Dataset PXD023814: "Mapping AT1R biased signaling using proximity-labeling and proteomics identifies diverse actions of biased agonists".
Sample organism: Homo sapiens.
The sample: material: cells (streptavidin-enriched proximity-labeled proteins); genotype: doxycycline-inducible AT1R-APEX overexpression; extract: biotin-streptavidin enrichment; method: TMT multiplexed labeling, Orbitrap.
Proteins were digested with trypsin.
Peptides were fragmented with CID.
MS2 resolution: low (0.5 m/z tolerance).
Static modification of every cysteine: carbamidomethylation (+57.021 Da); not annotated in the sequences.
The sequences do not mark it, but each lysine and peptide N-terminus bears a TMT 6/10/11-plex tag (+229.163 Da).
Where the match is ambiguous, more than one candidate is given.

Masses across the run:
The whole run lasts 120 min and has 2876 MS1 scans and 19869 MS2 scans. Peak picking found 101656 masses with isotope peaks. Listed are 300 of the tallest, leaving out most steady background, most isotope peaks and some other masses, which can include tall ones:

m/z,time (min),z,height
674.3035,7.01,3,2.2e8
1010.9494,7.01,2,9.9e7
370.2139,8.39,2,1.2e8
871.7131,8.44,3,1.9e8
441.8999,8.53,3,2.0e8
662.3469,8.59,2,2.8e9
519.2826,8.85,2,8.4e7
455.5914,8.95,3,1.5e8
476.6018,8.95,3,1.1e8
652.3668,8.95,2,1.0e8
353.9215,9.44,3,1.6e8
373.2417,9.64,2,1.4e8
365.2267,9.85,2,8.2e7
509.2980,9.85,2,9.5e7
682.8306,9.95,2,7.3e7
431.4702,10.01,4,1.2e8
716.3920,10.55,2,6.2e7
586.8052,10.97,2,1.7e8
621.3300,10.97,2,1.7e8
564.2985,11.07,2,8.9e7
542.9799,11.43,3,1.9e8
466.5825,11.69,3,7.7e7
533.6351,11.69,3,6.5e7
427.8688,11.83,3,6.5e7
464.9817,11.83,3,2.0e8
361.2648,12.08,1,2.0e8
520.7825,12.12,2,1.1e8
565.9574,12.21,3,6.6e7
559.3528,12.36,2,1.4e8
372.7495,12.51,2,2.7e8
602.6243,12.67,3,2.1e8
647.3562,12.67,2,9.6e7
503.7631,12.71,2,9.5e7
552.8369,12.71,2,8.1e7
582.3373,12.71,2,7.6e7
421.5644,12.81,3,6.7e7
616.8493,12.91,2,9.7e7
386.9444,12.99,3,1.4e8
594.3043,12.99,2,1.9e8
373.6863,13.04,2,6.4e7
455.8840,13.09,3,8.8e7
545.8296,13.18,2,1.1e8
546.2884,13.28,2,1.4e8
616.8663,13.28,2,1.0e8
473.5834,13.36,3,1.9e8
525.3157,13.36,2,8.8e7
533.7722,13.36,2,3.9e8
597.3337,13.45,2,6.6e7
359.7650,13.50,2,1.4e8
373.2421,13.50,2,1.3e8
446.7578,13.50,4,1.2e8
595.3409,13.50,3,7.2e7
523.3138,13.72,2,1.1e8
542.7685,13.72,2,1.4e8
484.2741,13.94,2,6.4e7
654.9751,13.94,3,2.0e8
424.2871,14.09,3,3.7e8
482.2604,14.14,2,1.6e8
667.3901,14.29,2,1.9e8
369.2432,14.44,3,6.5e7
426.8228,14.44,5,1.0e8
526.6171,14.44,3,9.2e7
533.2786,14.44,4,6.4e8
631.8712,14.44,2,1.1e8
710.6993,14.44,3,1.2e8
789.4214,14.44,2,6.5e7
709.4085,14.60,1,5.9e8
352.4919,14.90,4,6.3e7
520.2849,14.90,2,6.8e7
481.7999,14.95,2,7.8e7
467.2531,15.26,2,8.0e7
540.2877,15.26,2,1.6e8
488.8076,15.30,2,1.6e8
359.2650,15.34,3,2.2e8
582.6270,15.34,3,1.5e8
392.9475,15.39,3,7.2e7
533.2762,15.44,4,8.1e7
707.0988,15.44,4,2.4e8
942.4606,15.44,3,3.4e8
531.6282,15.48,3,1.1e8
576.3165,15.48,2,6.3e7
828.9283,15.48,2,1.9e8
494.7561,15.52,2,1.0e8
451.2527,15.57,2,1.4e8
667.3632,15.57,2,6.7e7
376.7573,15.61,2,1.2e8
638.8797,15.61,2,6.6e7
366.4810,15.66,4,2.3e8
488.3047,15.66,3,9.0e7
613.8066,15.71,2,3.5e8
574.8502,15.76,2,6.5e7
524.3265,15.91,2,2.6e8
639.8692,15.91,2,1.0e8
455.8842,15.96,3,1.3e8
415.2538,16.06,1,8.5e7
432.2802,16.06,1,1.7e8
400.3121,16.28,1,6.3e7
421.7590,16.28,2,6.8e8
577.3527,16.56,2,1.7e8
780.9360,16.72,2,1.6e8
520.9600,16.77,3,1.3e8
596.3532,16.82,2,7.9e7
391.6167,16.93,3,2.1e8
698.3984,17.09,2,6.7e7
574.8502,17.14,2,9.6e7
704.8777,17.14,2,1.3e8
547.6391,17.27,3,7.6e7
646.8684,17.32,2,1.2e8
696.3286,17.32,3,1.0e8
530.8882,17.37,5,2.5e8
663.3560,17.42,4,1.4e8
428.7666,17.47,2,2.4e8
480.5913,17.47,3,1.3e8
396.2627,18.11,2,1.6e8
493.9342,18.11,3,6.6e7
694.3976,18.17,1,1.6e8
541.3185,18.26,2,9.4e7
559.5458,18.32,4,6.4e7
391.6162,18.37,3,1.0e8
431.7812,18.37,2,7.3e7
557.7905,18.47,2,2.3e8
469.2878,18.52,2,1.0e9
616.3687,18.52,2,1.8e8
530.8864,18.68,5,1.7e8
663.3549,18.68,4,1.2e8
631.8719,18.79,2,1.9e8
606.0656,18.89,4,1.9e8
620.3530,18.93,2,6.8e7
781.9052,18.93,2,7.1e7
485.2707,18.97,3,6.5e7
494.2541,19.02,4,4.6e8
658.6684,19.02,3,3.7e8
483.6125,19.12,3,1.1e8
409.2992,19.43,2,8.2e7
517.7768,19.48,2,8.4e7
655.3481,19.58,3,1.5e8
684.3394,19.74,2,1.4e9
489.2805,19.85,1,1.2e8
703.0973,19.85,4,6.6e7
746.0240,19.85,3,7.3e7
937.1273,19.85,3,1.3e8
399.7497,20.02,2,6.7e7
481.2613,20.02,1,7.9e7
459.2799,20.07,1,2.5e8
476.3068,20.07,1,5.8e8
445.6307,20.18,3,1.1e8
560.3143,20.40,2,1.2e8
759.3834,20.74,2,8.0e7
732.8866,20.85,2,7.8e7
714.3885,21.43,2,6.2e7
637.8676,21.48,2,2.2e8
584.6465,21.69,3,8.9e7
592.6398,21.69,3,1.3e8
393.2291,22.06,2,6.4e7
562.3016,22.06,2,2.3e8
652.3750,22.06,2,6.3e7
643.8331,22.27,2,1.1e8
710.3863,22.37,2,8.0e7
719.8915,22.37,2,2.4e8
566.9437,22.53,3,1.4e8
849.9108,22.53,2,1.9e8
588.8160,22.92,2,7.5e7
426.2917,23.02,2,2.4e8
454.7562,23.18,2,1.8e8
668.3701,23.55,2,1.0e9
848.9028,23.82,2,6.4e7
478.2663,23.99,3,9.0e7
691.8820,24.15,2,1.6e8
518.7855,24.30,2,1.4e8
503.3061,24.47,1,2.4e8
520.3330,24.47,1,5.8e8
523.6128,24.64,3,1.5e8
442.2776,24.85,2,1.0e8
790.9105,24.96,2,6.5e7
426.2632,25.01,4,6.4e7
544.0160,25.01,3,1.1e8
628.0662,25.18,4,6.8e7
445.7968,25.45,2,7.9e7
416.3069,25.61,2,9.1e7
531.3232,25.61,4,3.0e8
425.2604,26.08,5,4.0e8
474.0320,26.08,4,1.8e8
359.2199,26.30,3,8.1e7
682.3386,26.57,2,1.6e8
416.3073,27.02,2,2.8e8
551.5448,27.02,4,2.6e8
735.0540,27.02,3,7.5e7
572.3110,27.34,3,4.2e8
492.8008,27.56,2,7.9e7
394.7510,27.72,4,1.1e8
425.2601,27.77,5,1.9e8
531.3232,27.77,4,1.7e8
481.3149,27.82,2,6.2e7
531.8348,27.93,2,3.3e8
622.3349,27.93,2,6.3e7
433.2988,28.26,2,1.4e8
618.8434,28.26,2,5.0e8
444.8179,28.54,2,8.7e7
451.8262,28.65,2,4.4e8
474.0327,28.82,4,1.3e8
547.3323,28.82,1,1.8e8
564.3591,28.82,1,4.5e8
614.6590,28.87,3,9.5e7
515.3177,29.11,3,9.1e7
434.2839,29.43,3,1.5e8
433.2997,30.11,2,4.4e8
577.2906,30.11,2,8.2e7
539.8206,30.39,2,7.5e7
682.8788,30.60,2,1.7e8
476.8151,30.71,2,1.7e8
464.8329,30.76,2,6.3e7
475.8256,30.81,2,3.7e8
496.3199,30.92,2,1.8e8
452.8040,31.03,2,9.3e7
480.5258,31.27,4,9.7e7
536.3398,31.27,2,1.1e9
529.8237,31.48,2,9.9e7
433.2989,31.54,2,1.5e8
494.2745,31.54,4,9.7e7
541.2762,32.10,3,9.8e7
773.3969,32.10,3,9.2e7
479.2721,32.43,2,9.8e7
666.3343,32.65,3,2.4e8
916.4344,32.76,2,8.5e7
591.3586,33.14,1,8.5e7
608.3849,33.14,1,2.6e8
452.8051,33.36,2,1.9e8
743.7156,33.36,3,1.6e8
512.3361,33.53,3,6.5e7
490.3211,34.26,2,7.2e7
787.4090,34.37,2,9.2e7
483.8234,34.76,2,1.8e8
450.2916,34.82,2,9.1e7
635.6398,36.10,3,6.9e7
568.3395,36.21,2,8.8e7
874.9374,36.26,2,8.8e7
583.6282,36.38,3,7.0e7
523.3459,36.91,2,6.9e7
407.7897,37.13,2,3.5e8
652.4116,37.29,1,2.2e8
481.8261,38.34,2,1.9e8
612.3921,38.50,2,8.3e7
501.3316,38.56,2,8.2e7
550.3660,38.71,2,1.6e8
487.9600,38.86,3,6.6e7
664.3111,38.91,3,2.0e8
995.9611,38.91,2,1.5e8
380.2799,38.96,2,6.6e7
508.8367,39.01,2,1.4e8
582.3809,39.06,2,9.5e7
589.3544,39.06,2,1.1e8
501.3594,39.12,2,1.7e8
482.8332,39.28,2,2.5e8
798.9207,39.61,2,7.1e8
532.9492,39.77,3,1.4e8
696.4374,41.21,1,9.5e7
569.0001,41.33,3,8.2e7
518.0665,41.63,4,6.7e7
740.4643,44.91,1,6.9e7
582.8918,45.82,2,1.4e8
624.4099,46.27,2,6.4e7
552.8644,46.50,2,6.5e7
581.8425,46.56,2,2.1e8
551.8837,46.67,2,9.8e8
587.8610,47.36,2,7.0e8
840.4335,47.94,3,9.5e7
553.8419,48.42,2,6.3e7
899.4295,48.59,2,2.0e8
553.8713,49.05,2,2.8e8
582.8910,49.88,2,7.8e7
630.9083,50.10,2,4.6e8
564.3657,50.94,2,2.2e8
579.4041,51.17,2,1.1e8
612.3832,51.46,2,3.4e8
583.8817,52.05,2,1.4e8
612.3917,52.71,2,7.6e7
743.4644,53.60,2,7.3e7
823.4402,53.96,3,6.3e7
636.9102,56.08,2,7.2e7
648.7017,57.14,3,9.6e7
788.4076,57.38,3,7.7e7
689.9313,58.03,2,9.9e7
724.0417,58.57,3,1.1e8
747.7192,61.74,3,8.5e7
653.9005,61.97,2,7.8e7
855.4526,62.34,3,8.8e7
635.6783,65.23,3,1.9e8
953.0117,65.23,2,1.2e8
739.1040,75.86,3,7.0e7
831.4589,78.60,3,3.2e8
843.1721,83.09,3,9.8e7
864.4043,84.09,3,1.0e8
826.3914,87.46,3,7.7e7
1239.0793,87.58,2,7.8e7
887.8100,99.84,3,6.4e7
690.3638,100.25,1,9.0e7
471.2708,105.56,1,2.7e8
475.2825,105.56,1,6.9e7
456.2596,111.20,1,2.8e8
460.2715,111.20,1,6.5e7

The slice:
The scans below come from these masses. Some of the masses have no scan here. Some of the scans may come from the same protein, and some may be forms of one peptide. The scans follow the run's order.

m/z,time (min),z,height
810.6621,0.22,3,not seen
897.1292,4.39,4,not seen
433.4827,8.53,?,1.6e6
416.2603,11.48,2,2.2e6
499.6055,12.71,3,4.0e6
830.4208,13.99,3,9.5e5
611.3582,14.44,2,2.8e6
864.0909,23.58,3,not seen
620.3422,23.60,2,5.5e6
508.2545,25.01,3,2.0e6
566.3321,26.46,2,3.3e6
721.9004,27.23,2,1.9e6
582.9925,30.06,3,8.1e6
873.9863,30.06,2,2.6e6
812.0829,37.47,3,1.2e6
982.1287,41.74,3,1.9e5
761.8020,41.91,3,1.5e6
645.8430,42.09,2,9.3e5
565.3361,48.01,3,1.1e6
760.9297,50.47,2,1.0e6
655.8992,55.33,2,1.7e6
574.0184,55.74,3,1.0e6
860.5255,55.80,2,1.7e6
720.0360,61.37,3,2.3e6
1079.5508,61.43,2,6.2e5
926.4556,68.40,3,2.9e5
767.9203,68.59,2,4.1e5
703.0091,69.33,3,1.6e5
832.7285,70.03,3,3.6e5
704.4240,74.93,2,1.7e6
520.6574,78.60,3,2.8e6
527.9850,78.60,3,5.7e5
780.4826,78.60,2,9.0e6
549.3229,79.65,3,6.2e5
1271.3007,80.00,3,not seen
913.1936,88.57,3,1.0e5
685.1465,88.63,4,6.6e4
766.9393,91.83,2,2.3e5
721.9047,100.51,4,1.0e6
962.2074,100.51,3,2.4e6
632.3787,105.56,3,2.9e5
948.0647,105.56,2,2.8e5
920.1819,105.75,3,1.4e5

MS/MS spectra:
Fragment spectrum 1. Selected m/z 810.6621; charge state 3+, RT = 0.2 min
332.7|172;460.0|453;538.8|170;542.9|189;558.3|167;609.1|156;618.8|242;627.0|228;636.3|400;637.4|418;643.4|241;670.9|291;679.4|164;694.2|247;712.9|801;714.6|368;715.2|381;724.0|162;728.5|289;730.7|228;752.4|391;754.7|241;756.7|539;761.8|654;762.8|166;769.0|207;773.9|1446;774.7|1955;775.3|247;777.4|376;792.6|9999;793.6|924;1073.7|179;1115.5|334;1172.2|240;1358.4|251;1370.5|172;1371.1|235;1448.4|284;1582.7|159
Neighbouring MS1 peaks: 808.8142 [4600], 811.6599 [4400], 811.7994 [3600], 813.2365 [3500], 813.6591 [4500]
Labelled peaks: no ion series assigned
Best hit: unknown

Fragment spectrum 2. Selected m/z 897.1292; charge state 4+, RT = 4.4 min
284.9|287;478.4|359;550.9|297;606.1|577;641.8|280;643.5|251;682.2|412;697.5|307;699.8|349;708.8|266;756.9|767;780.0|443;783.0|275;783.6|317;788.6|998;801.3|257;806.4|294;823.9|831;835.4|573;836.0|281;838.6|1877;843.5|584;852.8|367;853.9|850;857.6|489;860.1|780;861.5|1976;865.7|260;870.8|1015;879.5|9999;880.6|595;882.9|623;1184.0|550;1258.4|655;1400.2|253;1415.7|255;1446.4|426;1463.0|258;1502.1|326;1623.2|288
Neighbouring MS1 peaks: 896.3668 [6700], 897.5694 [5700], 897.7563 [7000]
Labelled peaks: no ion series assigned
Best hit: unknown

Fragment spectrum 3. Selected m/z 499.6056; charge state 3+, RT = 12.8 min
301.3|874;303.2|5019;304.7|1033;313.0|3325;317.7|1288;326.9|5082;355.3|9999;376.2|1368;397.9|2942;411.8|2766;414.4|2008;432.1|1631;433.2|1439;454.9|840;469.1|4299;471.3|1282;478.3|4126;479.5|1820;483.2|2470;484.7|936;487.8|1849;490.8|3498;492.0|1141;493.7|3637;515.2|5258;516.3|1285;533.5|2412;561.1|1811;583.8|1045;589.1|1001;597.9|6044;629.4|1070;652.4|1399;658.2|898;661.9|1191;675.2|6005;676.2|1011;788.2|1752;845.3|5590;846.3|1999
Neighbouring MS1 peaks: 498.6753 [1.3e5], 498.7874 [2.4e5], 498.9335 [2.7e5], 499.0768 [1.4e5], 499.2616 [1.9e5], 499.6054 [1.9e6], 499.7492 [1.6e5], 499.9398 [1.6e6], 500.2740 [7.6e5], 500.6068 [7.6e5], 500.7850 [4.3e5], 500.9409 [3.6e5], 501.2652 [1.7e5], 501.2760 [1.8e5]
Labelled peaks: y2+ 303.2, y3+ 432.1, y4+ 561.1, y5+ 675.2, y6+ 788.2, y7+ 845.3, b1+ 301.3, b3+ 515.2, b4+ 652.4, b4++ 326.9, b5++ 355.3, b6++ 411.8, b7++ 469.1, b9++ 597.9, b10++ 661.9, y5-NH3+ 658.2, precursor-H2O+++ 493.7, b3+ iso1 516.3, y5+ iso1 676.2, y7+ iso1 846.3
Best hit: ALTHGLNEEQR
Conf.: 99%

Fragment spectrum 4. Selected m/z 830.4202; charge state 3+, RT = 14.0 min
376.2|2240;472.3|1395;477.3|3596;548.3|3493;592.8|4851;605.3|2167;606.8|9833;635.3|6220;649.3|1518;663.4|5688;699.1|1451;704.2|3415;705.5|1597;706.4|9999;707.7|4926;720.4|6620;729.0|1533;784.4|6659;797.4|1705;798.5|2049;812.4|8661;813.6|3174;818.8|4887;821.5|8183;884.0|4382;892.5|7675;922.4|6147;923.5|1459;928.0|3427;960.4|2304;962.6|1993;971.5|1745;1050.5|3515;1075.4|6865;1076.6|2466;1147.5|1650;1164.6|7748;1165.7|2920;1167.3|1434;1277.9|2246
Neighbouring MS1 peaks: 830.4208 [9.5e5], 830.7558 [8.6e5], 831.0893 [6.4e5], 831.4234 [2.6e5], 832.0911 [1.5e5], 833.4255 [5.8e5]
Labelled peaks: y1+ 376.2, y2+ 477.3, y3+ 548.3, y4+ 635.3, y5+ 706.4, y6+ 821.5, y7+ 922.4, y8+ 1050.5, y9+ 1164.6, y11++ 707.7, y11+++ 472.3, b3+ 605.3, b4+ 704.2, b6+ 960.4, b7+ 1075.4, b8++ 606.8, b9++ 663.4, b10++ 720.4, b11++ 784.4, b13++ 892.5, b14++ 928.0, b15++ 971.5, y9-NH3+ 1147.5, b15-H2O++ 962.6, y7+ iso1 923.5, b7+ iso1 1076.6, y9+ iso1 1165.7
Best hit: CSQVQQDHLNQTDASATK
Conf.: 99%

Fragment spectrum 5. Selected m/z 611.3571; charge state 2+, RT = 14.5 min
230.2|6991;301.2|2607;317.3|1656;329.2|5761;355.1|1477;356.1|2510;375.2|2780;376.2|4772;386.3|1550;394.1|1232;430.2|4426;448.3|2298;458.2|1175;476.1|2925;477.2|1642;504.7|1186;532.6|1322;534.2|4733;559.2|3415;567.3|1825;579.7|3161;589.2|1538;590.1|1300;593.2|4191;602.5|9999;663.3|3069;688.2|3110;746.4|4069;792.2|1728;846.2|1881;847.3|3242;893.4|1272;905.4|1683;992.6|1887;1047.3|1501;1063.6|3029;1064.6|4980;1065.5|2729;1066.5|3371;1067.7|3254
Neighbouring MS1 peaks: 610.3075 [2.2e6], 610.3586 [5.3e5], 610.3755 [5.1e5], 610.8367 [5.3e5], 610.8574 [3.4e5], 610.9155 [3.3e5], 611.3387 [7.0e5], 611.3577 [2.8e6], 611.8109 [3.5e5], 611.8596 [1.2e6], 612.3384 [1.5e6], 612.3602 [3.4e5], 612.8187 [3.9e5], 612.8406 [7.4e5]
Labelled peaks: y1+ 376.2, y3+ 534.2, y4+ 663.3, y5+ 792.2, y6+ 905.4, b1+ 317.3, b2+ 430.2, b3+ 559.2, b4+ 688.2, precursor-H2O++ 602.5
Best hit: SLEEGTK
Conf.: 99%

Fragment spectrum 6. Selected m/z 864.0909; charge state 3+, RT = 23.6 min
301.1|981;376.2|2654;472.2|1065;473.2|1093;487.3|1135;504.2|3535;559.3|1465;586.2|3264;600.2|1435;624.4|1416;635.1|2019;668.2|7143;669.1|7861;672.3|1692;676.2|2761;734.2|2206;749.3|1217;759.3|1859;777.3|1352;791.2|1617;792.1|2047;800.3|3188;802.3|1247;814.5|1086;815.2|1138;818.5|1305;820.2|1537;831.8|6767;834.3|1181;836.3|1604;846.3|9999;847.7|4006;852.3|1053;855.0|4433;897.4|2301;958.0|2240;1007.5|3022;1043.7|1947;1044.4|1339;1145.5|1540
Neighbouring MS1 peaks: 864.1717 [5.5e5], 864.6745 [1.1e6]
Labelled peaks: y1+ 376.2, y2+ 504.2, y4+ 676.2, y5+ 791.2, y7+ 1007.5, y15++ 847.7, y21++ 1145.5, b1+ 301.1, b4+ 624.4, b7+ 897.4, b15++ 792.1, b16++ 836.3, b18++ 958.0, b20++ 1044.4, y2-NH3+ 487.3
Best hit: APLLASDSSSSGGSHSEDGDQK
Conf.: 90%

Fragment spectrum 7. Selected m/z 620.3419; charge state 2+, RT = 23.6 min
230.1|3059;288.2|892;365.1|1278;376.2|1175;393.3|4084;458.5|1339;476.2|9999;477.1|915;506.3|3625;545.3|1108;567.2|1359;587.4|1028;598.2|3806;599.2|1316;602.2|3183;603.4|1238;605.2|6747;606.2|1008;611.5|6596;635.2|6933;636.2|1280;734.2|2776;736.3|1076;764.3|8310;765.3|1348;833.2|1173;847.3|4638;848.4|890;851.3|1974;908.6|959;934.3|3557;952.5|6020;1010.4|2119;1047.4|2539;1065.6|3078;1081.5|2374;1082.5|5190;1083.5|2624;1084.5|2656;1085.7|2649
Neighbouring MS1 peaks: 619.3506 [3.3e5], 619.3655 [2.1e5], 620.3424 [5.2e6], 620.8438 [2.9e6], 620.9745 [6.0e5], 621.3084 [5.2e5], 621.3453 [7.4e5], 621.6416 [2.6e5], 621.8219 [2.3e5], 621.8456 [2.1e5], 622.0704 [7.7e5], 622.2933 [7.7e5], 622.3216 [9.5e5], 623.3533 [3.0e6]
Labelled peaks: y2+ 288.2, y4+ 476.2, y5+ 605.2, y6+ 734.2, y7+ 847.3, b1+ 393.3, b2+ 506.3, b3+ 635.2, b4+ 764.3, b5+ 851.3, b6+ 952.5, b7+ 1065.6, b5-H2O+ 833.2, b6-H2O+ 934.3, b7-H2O+ 1047.4, a1+ 365.1, a4+ 736.3, precursor-H2O++ 611.5, y4+ iso1 477.1, y5+ iso1 606.2, b3+ iso1 636.2, b4+ iso1 765.3, y7+ iso1 848.4
Best hit: YLEESTIR
Conf.: 99%

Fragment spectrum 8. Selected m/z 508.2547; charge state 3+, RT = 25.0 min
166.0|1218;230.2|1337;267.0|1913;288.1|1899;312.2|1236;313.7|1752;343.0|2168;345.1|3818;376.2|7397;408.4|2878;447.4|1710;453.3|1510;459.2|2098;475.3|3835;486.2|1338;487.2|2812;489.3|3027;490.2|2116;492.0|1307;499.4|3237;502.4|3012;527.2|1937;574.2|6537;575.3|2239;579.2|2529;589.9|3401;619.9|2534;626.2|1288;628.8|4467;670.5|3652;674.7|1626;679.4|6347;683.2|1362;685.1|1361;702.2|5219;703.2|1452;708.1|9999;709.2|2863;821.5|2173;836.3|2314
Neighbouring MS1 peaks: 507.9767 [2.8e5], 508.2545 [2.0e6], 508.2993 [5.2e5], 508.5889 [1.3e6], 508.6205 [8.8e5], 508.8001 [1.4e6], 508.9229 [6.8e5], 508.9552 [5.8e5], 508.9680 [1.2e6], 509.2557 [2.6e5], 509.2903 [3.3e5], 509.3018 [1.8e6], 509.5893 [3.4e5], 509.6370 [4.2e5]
Labelled peaks: y2+ 312.2, y3+ 459.2, y3++ 230.2, y4+ 574.2, y5+ 702.2, y6++ 408.4, y9++ 589.9, b1+ 345.1, b3+ 579.2, b4+ 708.1, b6++ 475.3, b9++ 674.7, precursor-H2O+++ 502.4, y4+ iso1 575.3, y5+ iso1 703.2, b4+ iso1 709.2
Best hit: DYAEIQDFHR
Conf.: 99%

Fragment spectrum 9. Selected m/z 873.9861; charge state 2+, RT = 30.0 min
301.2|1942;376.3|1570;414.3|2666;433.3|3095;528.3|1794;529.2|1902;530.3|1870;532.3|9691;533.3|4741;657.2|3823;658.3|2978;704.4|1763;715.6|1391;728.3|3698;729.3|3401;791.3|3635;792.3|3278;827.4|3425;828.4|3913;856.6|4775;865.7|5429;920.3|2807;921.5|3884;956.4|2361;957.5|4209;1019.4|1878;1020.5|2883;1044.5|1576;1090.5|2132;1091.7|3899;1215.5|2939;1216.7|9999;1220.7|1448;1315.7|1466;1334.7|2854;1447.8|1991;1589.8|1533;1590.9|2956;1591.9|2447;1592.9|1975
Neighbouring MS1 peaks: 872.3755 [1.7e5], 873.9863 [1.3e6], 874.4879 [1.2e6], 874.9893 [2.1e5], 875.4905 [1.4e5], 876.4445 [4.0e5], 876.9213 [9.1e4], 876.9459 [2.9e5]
Labelled peaks: y1+ 376.3, y2+ 433.3, y3+ 532.3, y5+ 704.4, y6+ 791.3, y7+ 920.3, y8+ 1019.4, y9+ 1090.5, b1+ 301.2, b2+ 414.3, b3+ 528.3, b4+ 657.2, b5+ 728.3, b6+ 827.4, b7+ 956.4, b10+ 1215.5, precursor-NH3++ 865.7
Best hit: AINEAVESGDVGK
Conf.: 99%

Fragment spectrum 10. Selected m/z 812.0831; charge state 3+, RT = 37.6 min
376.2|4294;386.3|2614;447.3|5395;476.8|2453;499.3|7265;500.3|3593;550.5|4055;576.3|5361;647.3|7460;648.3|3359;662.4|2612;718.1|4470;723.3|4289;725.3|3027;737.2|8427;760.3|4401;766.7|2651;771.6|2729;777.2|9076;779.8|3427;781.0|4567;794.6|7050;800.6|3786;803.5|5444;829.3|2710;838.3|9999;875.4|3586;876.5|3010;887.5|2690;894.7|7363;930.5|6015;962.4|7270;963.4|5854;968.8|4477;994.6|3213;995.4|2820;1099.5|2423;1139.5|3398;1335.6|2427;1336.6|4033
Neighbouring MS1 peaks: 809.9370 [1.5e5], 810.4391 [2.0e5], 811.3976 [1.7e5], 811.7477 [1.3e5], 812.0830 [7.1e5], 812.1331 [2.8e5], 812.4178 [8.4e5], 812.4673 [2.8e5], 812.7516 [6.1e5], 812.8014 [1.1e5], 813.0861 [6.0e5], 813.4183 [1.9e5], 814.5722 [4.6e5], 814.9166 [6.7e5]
Labelled peaks: y1+ 376.2, y2+ 447.3, y3+ 576.3, y4+ 647.3, y5+ 760.3, y6+ 875.4, y7+ 962.4, y8+ 1099.5, y8++ 550.5, y15++ 968.8, b2+ 386.3, b3+ 499.3, b5+ 725.3, b10+ 1335.6, b11++ 737.2, b13++ 838.3, b14++ 894.7, b16++ 994.6, b12-H2O++ 771.6, y12-NH3++ or y12-H2O++ 766.7, b13-H2O++ or b13-NH3++ 829.3, y4+ iso1 648.3
Best hit: GVIPECGETYHSDLAEAK
Conf.: 99%

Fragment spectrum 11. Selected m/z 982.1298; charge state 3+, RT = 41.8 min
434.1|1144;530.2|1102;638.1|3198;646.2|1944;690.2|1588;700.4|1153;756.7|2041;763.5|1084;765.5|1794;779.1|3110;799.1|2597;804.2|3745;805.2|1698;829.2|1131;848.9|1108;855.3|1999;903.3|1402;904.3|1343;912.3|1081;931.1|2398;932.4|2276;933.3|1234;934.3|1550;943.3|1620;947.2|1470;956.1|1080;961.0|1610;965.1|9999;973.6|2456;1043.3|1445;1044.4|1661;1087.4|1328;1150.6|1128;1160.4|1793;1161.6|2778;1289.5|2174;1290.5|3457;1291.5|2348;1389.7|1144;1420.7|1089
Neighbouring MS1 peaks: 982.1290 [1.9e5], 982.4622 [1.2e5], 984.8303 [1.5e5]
Labelled peaks: y6+ 646.2, y12+ 1289.5, y14++ 763.5, b4+ 690.2, b11++ 779.1, b14++ 943.3, b7-H2O+ 1044.4
Best hit: CNGEWVSQNDHVTQEGLDEATGLR
Conf.: 90%

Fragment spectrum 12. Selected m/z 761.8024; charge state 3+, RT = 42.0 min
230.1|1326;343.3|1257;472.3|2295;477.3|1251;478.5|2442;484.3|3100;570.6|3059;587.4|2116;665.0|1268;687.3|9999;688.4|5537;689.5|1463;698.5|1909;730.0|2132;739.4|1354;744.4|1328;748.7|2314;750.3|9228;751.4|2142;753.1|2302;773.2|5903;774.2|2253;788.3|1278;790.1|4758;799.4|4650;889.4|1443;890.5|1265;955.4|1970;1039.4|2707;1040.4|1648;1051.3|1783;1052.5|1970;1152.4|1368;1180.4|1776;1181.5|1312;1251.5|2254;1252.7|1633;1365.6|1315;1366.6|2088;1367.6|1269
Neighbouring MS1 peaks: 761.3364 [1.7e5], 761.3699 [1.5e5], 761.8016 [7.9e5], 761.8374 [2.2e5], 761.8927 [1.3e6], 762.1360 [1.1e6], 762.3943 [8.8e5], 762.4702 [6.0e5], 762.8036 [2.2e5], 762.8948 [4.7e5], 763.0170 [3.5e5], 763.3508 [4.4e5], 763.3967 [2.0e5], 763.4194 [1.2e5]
Labelled peaks: y2+ 477.3, y4+ 687.3, y5+ 788.3, y6+ 889.4, y11++ 665.0, b1+ 587.4, b5+ 955.4, b5++ 478.5, b6+ 1052.5, b7++ 570.6, b11++ 748.7, b12++ 799.4, b11-H2O++ 739.4, b12-H2O++ 790.1, y4+ iso1 688.4
Best hit: KPGLTPSPSATTPLTK
Conf.: 99%

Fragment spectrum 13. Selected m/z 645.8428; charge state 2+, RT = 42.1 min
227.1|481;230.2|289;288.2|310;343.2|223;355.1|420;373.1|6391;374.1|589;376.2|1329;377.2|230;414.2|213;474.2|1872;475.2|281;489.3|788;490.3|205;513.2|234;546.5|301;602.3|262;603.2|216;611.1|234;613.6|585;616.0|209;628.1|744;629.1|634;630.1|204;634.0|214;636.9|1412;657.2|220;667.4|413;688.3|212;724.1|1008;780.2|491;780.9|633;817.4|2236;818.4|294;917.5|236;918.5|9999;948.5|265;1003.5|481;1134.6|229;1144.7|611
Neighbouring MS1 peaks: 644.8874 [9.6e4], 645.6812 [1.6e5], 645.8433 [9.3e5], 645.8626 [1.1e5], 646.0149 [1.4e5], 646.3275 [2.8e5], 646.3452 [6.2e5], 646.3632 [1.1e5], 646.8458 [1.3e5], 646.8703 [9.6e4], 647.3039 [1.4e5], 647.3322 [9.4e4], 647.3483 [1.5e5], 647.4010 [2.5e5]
Labelled peaks: y3+ 373.1, y4+ 474.2, y6+ 688.3, y8+ 948.5, b1+ 343.2, b5+ 817.4, b6+ 918.5, b8+ 1144.7, y3-H2O+ 355.1, precursor-H2O++ 636.9, y3+ iso1 374.1, y4+ iso1 475.2, b5+ iso1 818.4
Best hit: LPYDVTPEQ
Conf.: 98%

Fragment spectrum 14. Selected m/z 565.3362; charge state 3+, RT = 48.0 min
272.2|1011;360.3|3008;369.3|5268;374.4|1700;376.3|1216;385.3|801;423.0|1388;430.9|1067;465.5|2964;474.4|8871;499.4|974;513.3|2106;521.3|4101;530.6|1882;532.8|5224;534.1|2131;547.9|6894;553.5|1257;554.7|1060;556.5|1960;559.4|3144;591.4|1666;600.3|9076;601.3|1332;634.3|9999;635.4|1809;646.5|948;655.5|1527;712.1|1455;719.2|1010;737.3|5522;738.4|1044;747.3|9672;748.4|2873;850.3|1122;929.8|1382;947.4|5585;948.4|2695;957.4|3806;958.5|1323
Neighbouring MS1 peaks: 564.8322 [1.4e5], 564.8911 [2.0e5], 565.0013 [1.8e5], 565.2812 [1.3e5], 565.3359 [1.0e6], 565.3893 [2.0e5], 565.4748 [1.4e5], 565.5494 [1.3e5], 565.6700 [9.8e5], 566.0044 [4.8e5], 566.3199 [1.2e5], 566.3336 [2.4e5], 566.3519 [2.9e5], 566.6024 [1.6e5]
Labelled peaks: y2+ 272.2, y3+ 385.3, y4+ 513.3, y5+ 600.3, y6+ 737.3, y6++ 369.3, y7+ 850.3, y8+ 947.4, y8++ 474.4, y9++ 530.6, b2+ 521.3, b3+ 634.3, b4+ 747.3, b6+ 957.4, b7++ 547.9, b8++ 591.4, b9++ 655.5, b10++ 712.1, b9-H2O++ 646.5, precursor-H2O+++ 559.4, y5+ iso1 601.3, b3+ iso1 635.4, y6+ iso1 738.4, b4+ iso1 748.4, y8+ iso1 948.4, b6+ iso1 958.5
Best hit: YQILPLHSQIPR
Conf.: 99%

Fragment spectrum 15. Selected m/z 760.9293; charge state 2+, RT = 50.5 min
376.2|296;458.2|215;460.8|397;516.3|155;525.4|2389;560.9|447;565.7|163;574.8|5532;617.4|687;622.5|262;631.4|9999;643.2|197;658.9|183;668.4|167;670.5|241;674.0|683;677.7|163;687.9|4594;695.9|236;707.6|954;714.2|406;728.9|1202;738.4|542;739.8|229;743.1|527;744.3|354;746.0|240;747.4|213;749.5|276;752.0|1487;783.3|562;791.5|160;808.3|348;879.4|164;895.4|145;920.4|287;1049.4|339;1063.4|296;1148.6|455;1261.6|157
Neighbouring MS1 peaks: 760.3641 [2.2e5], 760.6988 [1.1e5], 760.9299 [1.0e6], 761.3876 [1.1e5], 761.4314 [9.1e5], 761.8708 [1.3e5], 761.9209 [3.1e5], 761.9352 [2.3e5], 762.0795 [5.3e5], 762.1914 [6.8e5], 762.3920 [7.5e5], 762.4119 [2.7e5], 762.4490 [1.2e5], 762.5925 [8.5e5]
Labelled peaks: y6+ 738.4, y9+ 1063.4, b2+ 458.2, b5+ 783.3, b6+ 920.4, b7+ 1049.4, b7++ 525.4, b8+ 1148.6, b8++ 574.8, b9+ 1261.6, b9++ 631.4, b10++ 687.9, precursor-H2O++ 752.0
Best hit: EVPLDHEVLLQ
Conf.: 99%

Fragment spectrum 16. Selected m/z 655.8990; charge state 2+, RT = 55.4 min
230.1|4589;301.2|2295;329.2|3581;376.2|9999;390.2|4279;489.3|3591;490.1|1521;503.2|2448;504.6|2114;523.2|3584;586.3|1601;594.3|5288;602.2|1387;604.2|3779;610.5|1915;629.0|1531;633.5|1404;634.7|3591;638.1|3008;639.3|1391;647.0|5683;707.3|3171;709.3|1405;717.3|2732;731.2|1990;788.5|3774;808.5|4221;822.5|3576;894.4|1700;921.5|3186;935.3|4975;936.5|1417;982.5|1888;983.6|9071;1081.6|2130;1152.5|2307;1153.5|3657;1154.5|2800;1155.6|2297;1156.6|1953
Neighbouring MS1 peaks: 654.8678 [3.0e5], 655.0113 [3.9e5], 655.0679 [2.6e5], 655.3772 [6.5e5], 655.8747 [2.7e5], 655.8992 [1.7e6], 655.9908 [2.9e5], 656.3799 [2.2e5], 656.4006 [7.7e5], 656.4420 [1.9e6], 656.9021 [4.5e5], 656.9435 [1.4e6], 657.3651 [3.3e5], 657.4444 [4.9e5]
Labelled peaks: y1+ 376.2, y2+ 523.2, y3+ 594.3, y4+ 707.3, y5+ 808.5, y6+ 921.5, b1+ 390.2, b2+ 503.2, b3+ 604.2, b4+ 717.3, b5+ 788.5, b6+ 935.3, b3-H2O+ 586.3, precursor-H2O++ 647.0, b6+ iso1 936.5
Best hit: CLTIAFK
Conf.: 99%

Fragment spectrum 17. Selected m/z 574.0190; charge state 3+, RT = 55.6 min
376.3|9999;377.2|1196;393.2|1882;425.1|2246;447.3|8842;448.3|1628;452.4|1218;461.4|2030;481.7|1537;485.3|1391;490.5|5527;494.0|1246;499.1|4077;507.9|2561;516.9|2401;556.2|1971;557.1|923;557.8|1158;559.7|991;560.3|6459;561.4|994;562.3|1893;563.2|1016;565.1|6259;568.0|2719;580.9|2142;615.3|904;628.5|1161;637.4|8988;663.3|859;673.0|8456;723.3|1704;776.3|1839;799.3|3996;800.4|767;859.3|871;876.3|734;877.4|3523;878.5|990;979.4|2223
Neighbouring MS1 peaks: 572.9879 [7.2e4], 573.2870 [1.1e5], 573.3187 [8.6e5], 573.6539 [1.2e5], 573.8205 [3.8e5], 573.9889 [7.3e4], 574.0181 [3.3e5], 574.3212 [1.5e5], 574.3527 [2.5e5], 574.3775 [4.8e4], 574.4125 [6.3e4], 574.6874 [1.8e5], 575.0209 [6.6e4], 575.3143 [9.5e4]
Labelled peaks: y1+ 376.3, y2+ 447.3, y3+ 560.3, y4+ 723.3, y6++ 461.4, b5+ 799.3, b7++ 499.1, b8++ 580.9, b9++ 637.4, b10++ 673.0, y6-H2O++ 452.4, b7-H2O++ 490.5, b9-H2O++ 628.5, precursor-H2O+++ 568.0, y1+ iso1 377.2, y2+ iso1 448.3, y3+ iso1 561.4, b5+ iso1 800.4
Best hit: LLQTNPTYLAK
Conf.: 99%

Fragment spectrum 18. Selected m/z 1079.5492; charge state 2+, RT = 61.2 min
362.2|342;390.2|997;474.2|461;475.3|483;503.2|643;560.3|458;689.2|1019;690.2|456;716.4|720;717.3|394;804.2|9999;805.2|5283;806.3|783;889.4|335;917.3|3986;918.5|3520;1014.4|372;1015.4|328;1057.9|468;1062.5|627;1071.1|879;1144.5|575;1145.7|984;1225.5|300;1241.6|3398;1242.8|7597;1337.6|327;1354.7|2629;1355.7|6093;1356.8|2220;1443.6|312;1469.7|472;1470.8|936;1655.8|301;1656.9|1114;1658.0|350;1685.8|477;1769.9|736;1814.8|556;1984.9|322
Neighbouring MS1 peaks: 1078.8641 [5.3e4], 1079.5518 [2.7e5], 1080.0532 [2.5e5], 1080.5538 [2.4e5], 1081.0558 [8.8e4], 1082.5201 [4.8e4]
Labelled peaks: y4+ 474.2, y6+ 716.4, y10+ 1144.5, y11+ 1241.6, y12+ 1354.7, y13+ 1469.7, y15+ 1655.8, b1+ 390.2, b2+ 503.2, b3+ 560.3, b4+ 689.2, b5+ 804.2, b6+ 917.3, b7+ 1014.4, y12-NH3+ 1337.6, a1+ 362.2, a2+ 475.3, a6+ 889.4, a13+ 1656.9, b4+ iso1 690.2, y6+ iso1 717.3, b5+ iso1 805.2
Best hit: CLGEDLPPTTELEEGLR
Conf.: 99%

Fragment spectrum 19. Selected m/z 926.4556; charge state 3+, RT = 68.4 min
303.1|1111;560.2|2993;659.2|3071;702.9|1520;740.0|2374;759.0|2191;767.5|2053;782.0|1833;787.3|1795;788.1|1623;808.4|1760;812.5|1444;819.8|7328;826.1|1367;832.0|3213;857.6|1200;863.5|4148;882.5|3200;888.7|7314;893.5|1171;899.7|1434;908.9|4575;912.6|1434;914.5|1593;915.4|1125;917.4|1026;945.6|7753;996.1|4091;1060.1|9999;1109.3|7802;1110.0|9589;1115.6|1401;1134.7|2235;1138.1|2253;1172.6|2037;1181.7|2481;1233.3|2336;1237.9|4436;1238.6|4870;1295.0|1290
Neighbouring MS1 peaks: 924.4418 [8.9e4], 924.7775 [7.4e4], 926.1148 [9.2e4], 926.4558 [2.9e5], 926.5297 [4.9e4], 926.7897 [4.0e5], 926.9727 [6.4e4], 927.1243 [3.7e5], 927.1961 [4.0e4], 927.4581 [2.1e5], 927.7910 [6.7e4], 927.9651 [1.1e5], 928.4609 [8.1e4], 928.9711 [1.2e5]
Labelled peaks: y3+ 303.1, y6+ 560.2, y7+ 659.2, y8+ 787.3, y11+ 1115.6, b10++ 702.9, b11++ 767.5, b12++ 832.0, b13++ 888.7, b14++ 945.6, b15++ 996.1, b16++ 1060.1, b17++ 1109.3, b18++ 1138.1, b19++ 1181.7, b20++ 1237.9, b21++ 1295.0, b19-H2O++ 1172.6
Best hit: ITNDAREDEMEENLTQVGSILGN
Conf.: 99%

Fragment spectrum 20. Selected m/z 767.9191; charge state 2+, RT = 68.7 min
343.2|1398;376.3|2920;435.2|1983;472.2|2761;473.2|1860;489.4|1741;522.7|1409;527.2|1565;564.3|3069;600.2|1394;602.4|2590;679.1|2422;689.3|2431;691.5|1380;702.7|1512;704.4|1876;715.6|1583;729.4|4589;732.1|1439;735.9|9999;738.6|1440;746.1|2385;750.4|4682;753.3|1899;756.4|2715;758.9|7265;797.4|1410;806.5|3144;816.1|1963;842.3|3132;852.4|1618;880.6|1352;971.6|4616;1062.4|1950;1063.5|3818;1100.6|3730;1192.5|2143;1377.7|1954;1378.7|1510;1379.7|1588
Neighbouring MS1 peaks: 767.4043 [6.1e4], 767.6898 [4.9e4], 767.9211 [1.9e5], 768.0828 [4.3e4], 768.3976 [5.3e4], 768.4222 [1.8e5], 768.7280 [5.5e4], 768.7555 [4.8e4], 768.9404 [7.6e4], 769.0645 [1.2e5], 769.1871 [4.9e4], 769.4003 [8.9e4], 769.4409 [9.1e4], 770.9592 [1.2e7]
Labelled peaks: y3+ 435.2, y4+ 564.3, y6+ 806.5, y9+ 1063.5, y10+ 1192.5, b1+ 343.2, b2+ 472.2, b4+ 600.2, b5+ 729.4, b7+ 971.6, b8+ 1100.6, precursor-H2O++ 758.9
Best hit: LEGAEIEEFLR
Conf.: 99%

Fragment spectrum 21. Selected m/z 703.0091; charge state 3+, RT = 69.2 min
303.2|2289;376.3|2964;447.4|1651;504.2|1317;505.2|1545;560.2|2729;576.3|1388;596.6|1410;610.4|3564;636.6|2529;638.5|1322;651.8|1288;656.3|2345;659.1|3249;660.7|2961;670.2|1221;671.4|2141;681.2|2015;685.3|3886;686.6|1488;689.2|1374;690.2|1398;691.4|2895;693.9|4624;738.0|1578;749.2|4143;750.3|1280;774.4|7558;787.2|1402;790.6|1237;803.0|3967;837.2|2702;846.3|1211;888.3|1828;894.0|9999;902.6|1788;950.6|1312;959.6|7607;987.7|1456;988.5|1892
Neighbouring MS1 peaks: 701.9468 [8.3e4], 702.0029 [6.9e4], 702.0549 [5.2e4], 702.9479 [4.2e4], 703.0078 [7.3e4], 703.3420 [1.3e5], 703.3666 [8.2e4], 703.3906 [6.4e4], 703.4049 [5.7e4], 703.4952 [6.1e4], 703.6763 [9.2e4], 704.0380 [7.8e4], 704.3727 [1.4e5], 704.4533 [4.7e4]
Relative to scan 19, this peptide measures about 670.34 Da lighter. The peaks in common include that scan's y3+, y6+, y7+ and y8+. Moved by the same mass, divided by the ion's charge: that scan's b14++ to 610.4 (b8++ here), b15++ to 660.7 (b9++ here), b17++ to 774.4 (b11++ here), b18++ to 803.0 (b12++ here), b19++ to 846.3 (b13++ here).
Labelled peaks: y3+ 303.2, y6+ 560.2, y7+ 659.1, y8+ 787.2, y9+ 888.3, b8++ 610.4, b9++ 660.7, b11++ 774.4, b12++ 803.0, b13++ 846.3, b15++ 959.6, b9-H2O++ 651.8, b13-H2O++ 837.2, b14-H2O++ 894.0, b15-H2O++ 950.6
Best hit: EDEMEENLTQVGSILGN
Conf.: 90%

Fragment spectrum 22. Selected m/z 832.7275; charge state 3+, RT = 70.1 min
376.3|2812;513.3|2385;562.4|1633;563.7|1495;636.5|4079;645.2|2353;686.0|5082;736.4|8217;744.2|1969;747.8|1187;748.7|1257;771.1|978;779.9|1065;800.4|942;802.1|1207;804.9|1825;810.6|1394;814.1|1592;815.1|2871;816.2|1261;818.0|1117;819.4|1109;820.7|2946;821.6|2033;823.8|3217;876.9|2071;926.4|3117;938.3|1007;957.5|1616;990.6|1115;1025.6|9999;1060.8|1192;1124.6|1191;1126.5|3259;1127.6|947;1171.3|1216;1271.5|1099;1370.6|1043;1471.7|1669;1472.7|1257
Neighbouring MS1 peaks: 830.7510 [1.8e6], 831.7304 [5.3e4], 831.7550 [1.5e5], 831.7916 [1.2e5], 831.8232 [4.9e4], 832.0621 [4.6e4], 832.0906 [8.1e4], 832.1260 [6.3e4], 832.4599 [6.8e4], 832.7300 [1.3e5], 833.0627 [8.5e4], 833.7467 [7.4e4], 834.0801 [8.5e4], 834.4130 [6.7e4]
Labelled peaks: y5+ 645.2, y6+ 744.2, y7+ 815.1, y9+ 1025.6, y9++ 513.3, y10+ 1126.5, y10++ 563.7, b8+ 1271.5, b8++ 636.5, b9+ 1370.6, b9++ 686.0, b10+ 1471.7, b10++ 736.4, b13++ 876.9, b18++ 1171.3, b5+ or b14++ 926.4, y7+ iso1 816.2, y10+ iso1 1127.6, b10+ iso1 1472.7
Best hit: MICEYSEEVTPIAVEMTQH
Conf.: 90%

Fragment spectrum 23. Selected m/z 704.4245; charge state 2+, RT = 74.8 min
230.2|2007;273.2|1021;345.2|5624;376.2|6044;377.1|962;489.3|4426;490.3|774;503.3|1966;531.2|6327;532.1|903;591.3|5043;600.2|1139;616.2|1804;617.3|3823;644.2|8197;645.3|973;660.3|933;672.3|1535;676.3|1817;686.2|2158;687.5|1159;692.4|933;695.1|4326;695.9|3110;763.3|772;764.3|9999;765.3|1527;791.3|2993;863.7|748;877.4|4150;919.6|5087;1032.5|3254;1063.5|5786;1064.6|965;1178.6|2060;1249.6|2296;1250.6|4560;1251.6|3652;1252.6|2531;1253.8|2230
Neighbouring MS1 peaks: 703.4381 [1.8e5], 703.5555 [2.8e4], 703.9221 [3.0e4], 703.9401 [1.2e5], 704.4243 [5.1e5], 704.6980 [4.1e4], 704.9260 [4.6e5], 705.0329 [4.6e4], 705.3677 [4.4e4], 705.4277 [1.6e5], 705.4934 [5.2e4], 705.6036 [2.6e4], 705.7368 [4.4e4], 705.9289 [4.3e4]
Labelled peaks: y1+ 376.2, y2+ 489.3, y3+ 617.3, y4+ 764.3, y5+ 877.4, y6+ 1063.5, b1+ 345.2, b2+ 531.2, b3+ 644.2, b4+ 791.3, b6+ 1032.5, y3-NH3+ 600.2, a2+ 503.3, a3+ 616.2, a4+ 763.3, precursor-H2O++ 695.1, y1+ iso1 377.1, y2+ iso1 490.3, b2+ iso1 532.1, b3+ iso1 645.3, y4+ iso1 765.3, y6+ iso1 1064.6
Best hit: DWIFQLK
Conf.: 99%

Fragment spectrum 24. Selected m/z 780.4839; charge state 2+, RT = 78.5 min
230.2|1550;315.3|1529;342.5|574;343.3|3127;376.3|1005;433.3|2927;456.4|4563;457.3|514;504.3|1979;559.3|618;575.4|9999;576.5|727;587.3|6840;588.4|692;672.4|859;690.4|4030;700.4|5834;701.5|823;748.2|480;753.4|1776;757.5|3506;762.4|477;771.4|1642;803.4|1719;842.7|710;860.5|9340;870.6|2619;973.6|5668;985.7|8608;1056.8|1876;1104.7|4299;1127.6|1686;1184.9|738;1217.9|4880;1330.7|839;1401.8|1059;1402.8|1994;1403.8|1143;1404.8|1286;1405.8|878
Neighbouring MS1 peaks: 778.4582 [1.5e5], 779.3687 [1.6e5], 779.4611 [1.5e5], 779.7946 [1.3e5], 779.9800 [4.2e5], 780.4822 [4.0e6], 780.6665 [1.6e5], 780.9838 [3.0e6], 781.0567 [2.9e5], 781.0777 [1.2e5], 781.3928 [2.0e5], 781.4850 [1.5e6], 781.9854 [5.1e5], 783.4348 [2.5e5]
Labelled peaks: y1+ 376.3, y2+ 433.3, y3+ 504.3, y4+ 575.4, y5+ 690.4, y6+ 803.4, y7+ 860.5, y8+ 973.6, y9+ 1104.7, y10+ 1217.9, b1+ 343.3, b2+ 456.4, b3+ 587.3, b4+ 700.4, b5+ 757.5, b6+ 870.6, b7+ 985.7, b8+ 1056.8, b9+ 1127.6, b10+ 1184.9, y5-H2O+ 672.4, a1+ 315.3, a3+ 559.3, precursor-H2O++ 771.4, b2+ iso1 457.3, y4+ iso1 576.5, b3+ iso1 588.4, b4+ iso1 701.5
Best hit: ILMLGLDAAGK
Conf.: 99%

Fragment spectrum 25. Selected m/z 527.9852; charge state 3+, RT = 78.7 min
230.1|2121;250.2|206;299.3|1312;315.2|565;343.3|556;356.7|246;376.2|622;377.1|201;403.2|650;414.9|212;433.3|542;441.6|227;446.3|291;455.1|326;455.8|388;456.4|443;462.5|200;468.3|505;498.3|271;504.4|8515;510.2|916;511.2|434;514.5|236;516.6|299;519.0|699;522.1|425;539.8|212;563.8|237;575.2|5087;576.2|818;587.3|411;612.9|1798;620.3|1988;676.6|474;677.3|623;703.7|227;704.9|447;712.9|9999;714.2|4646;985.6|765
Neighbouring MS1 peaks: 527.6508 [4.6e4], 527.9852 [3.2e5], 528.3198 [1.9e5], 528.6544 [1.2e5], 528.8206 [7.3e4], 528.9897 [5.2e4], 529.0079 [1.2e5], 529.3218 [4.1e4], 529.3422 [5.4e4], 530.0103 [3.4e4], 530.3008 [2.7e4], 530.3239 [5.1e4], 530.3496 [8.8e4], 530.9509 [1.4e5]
Against scan 24, this peptide measures about 21.98 Da heavier. The peaks in common include that scan's b1+, b2+, b3+, y1+ and y2+.
Labelled peaks: y1+ 376.2, y2+ 433.3, y5++ 356.7, y7++ 441.6, y8++ 498.3, y9++ 563.8, y10++ 620.3, b1+ 343.3, b2+ 456.4, b3+ 587.3, b8++ 539.8, a1+ 315.2, y3+ or b7++ 504.4, y4+ or b9++ 575.2, y1+ iso1 377.1
Best hit: ILMLGLDAAGK + a sodium ion in place of a proton (+21.982 Da) (site open)
Conf.: 90%

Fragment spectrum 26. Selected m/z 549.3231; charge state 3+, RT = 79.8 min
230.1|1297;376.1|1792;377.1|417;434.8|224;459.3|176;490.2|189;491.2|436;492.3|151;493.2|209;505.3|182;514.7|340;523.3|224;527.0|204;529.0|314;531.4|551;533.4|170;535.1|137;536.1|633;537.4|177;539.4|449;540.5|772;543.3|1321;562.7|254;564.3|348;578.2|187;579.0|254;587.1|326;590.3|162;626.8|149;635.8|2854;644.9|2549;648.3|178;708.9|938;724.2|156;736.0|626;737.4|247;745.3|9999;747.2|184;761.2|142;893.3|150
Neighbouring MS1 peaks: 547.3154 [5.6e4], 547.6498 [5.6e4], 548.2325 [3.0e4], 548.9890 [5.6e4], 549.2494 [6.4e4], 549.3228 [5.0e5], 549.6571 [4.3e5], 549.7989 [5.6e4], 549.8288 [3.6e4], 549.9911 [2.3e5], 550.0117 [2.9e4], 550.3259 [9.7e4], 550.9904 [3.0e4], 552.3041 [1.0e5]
Labelled peaks: y1+ 376.1, y9++ 579.0, b10++ or y10++ 635.8, precursor-H2O+++ 543.3
Best hit: FLSAIVSSVDK, carrying a sodium ion in place of a proton (+21.982 Da) at an undetermined site
Conf.: 90%

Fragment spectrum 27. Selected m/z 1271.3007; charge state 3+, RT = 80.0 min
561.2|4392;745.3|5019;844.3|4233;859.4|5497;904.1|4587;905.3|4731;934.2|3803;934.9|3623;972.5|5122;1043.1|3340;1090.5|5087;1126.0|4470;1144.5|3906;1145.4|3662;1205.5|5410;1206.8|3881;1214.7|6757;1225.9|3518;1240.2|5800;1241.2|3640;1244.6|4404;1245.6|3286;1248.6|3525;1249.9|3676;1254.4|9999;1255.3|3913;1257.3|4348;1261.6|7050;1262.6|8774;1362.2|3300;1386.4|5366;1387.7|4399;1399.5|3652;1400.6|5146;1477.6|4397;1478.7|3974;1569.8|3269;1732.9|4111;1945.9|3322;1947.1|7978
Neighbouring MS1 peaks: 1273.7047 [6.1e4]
Labelled peaks: y3+ 561.2, y6+ 904.1, y7+ 1090.5, y9+ 1261.6, y15++ 934.2, b4+ 745.3, b5+ 844.3, b6+ 972.5, b8+ 1144.5, b15+ 1945.9
Best hit: EEQEVQATLESEEVDLNAGLHGNWTLENAK
Conf.: 90%

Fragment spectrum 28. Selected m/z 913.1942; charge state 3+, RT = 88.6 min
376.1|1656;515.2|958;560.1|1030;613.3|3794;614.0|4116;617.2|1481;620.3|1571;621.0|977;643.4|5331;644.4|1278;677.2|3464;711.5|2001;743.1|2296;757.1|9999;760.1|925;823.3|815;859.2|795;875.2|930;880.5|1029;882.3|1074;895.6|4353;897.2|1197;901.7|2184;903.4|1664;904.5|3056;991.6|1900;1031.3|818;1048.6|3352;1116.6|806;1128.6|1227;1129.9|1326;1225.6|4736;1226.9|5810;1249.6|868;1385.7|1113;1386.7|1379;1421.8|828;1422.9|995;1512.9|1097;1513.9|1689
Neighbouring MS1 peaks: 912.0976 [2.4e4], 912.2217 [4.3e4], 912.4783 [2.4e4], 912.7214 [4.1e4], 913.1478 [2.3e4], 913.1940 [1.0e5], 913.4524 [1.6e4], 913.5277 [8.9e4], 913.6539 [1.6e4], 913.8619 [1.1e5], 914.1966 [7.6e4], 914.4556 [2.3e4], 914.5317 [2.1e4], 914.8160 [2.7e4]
Labelled peaks: y1+ 376.1, y4+ 643.4, y6+ 903.4, y9+ 1128.6, y10+ 1225.6, y10++ 613.3, y11+ 1385.7, y20+++ 743.1, b7+ 859.2, b9++ 515.2, b11++ 620.3, b12++ 677.2, b13++ 757.1, b16++ 882.3, b18++ 991.6, b19++ 1048.6, y4+ iso1 644.4
Best hit: SPPGPHGLGPLLCPPGAFLPGLK
Conf.: 99%

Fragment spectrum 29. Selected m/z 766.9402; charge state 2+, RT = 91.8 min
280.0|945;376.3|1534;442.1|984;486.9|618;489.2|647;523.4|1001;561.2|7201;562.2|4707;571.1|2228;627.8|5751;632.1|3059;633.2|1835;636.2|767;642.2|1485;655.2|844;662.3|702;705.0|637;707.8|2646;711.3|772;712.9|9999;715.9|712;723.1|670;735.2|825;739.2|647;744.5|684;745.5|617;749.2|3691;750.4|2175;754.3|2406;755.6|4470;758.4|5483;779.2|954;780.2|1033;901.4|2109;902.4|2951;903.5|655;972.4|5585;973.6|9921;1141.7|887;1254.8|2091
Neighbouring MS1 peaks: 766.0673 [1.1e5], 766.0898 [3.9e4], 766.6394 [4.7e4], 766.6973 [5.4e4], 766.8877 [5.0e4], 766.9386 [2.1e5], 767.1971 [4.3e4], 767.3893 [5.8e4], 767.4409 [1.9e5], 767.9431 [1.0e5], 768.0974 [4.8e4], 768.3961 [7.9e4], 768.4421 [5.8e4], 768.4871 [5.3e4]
Labelled peaks: y2+ 280.0, y5+ 561.2, y6+ 632.1, y7+ 779.2, b4+ 655.2, b5+ 754.3, b6+ 901.4, b7+ 972.4
Best hit: LQLAVFAPALCT
Conf.: 70%

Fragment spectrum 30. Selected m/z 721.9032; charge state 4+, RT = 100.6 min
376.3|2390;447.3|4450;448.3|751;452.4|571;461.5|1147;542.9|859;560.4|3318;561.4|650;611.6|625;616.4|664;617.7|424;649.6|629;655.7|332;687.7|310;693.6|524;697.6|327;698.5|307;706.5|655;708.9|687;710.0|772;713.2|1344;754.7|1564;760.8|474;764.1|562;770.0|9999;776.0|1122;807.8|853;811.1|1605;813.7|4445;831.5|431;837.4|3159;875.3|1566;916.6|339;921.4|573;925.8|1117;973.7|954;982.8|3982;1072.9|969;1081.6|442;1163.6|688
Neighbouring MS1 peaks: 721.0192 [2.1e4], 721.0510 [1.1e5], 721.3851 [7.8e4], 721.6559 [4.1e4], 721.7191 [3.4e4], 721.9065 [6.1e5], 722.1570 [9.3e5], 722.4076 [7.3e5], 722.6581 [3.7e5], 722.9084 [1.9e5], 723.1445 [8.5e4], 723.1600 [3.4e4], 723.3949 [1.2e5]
Relative to scan 17, this peptide measures about 1164.55 Da heavier. The peaks in common include scan 17's y1+, y2+, y3+ and y6++.
Labelled peaks: y1+ 376.3, y2+ 447.3, y3+ 560.4, y6+ 921.4, y6++ 461.5, b7++ 542.9, b8++ 616.4, b10++ 754.7, b11++ 811.1, b12++ 875.3, b13++ 925.8, b14++ 982.8, b13-H2O++ 916.6, b14-H2O++ 973.7, y2+ iso1 448.3, y3+ iso1 561.4
Best hit: LEAYQHLFYLLQTNPTYLAK
Conf.: 99%

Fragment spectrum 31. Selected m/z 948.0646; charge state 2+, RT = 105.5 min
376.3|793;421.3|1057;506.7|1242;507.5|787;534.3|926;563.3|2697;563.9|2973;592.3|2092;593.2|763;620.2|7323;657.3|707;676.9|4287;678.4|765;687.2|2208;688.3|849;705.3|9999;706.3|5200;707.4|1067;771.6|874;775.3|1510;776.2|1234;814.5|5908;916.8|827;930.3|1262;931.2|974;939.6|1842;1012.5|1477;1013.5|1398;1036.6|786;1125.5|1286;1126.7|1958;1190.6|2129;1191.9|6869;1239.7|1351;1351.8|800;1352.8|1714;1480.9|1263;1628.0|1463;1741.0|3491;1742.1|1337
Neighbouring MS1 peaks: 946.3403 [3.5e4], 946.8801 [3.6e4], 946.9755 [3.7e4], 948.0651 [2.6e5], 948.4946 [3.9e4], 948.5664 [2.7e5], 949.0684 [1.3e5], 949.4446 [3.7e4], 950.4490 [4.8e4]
Labelled peaks: y5+ 657.3, y10+ 1190.6, b4+ 592.3, b5+ 705.3, b8+ 1012.5, b9+ 1125.5, b11+ 1351.8, b5-H2O+ 687.2, b4+ iso1 593.2, b5-H2O+ iso1 688.3, b5+ iso1 706.3
Best hit: TSSSIPPIILLQFLH
Conf.: 90%

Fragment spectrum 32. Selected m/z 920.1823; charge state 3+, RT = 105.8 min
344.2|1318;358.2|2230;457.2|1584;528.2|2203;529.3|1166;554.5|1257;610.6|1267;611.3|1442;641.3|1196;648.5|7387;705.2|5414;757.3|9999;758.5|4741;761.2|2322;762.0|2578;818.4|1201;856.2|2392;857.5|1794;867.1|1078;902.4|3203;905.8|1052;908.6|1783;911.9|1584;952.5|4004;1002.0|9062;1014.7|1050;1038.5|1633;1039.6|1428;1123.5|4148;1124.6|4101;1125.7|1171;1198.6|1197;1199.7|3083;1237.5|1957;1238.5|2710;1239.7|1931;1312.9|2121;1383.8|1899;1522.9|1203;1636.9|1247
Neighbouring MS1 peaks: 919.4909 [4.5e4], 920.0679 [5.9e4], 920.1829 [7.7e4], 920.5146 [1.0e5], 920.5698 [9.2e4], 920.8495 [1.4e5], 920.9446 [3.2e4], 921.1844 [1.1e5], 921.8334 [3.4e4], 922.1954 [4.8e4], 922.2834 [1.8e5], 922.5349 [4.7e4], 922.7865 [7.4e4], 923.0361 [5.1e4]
Labelled peaks: y6+ 757.3, y7+ 856.2, y10+ 1123.5, y11+ 1237.5, b1+ 358.2, b8+ 1038.5, b10+ 1238.5, b11++ 648.5, b12++ 705.2, b14++ 818.4, b15++ 867.1, b17++ 952.5, b18++ 1002.0, y17-H2O++ 908.6, y14++ or b13++ 761.2, y6+ iso1 758.5, b10+ iso1 1239.7
Best hit: QPPGGCVLSLGLLNPVAVPLDWAR
Conf.: 90%

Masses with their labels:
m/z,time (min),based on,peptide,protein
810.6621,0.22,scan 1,unlabelled,-
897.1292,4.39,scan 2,unlabelled,-
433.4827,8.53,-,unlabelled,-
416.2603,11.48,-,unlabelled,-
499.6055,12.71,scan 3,ALTHGLNEEQR,IPO7
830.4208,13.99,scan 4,CSQVQQDHLNQTDASATK,HOOK1
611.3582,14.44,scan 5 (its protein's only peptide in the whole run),SLEEGTK,ADD2 (or a close relative) (rests on one peptide)
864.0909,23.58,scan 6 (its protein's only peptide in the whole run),APLLASDSSSSGGSHSEDGDQK,PPP6R2 (rests on one peptide)
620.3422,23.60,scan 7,YLEESTIR,AMOTL1
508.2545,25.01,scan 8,DYAEIQDFHR,PARD3
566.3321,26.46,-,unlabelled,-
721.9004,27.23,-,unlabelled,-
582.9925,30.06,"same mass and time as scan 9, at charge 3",AINEAVESGDVGK,IQGAP1
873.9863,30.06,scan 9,AINEAVESGDVGK,IQGAP1
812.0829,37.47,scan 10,GVIPECGETYHSDLAEAK,IQGAP1
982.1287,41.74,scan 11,CNGEWVSQNDHVTQEGLDEATGLR,UNC5B
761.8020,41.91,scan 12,KPGLTPSPSATTPLTK,CTTNBP2NL
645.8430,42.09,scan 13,LPYDVTPEQ,IQGAP1 (or a close relative)
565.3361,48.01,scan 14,YQILPLHSQIPR,DHX9
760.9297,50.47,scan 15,EVPLDHEVLLQ,UNC5B
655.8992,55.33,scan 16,CLTIAFK,PLCD3
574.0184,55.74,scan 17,LLQTNPTYLAK,IQGAP1
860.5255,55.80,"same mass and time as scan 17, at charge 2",LLQTNPTYLAK,IQGAP1
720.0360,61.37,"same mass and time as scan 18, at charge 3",CLGEDLPPTTELEEGLR,IQGAP1
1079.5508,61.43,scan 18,CLGEDLPPTTELEEGLR,IQGAP1
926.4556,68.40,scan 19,ITNDAREDEMEENLTQVGSILGN,SNAP23
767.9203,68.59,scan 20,LEGAEIEEFLR,PLCD3
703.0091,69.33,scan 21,EDEMEENLTQVGSILGN,SNAP23
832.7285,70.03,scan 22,MICEYSEEVTPIAVEMTQH,IPO7
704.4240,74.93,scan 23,DWIFQLK,UNC5B
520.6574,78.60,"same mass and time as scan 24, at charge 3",ILMLGLDAAGK,ARF6
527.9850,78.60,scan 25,ILMLGLDAAGK with a sodium ion in place of a proton (+21.982 Da); the site is not settled,ARF6
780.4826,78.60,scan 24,ILMLGLDAAGK,ARF6
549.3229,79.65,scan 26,FLSAIVSSVDK with a sodium ion in place of a proton (+21.982 Da) (unlocalised),IQGAP1
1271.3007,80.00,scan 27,EEQEVQATLESEEVDLNAGLHGNWTLENAK,DHX9
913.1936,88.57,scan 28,SPPGPHGLGPLLCPPGAFLPGLK,NOTCH3
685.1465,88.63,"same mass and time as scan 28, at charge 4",SPPGPHGLGPLLCPPGAFLPGLK,NOTCH3
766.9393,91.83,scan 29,LQLAVFAPALCT (uncertain),"UNC5B, if the peptide is right"
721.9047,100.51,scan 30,LEAYQHLFYLLQTNPTYLAK,IQGAP1
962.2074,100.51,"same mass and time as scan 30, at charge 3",LEAYQHLFYLLQTNPTYLAK,IQGAP1
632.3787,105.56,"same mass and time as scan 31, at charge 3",TSSSIPPIILLQFLH,USP14
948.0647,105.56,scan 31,TSSSIPPIILLQFLH,USP14
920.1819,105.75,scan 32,QPPGGCVLSLGLLNPVAVPLDWAR,NOTCH3

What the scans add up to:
- Scans 3 and 22: 2 peptides of Importin-7 (IPO7, O95373). These scans cover residues 565-583 and 979-989 of its 1038 residues.
- Scans 9, 10, 13, 17, 18, 26 and 30: 7 peptides of Ras GTPase-activating-like protein IQGAP1 (IQGAP1, P46940). These scans cover residues 57-73, 629-641, 655-672, 969-988, 1112-1120 and 1145-1155 of its 1657 residues. 1 of the peptides could also come from a close relative.
- Scans 11, 15 and 23: 3 peptides of Netrin receptor UNC5B (UNC5B, Q8IZJ1). These scans cover residues 81-104, 163-173 and 632-638 of its 945 residues. Scan 29 may belong here too.
- Scans 14 and 27: 2 peptides of ATP-dependent RNA helicase A (DHX9, Q08211). These scans cover residues 153-182 and 681-692 of its 1270 residues.
- Scans 16 and 20: 2 peptides of 1-phosphatidylinositol 4,5-bisphosphate phosphodiesterase delta-3 (PLCD3, Q8N3E9). These scans cover residues 138-144 and 238-248 of its 789 residues.
- Scans 19 and 21: 2 peptides of Synaptosomal-associated protein 23 (SNAP23, O00161). These scans cover residues 143-165 of its 211 residues.
- Scans 28 and 32: 2 peptides of Neurogenic locus notch homolog protein 3 (NOTCH3, Q9UM47). These scans cover residues 2032-2054 and 2151-2174 of its 2321 residues.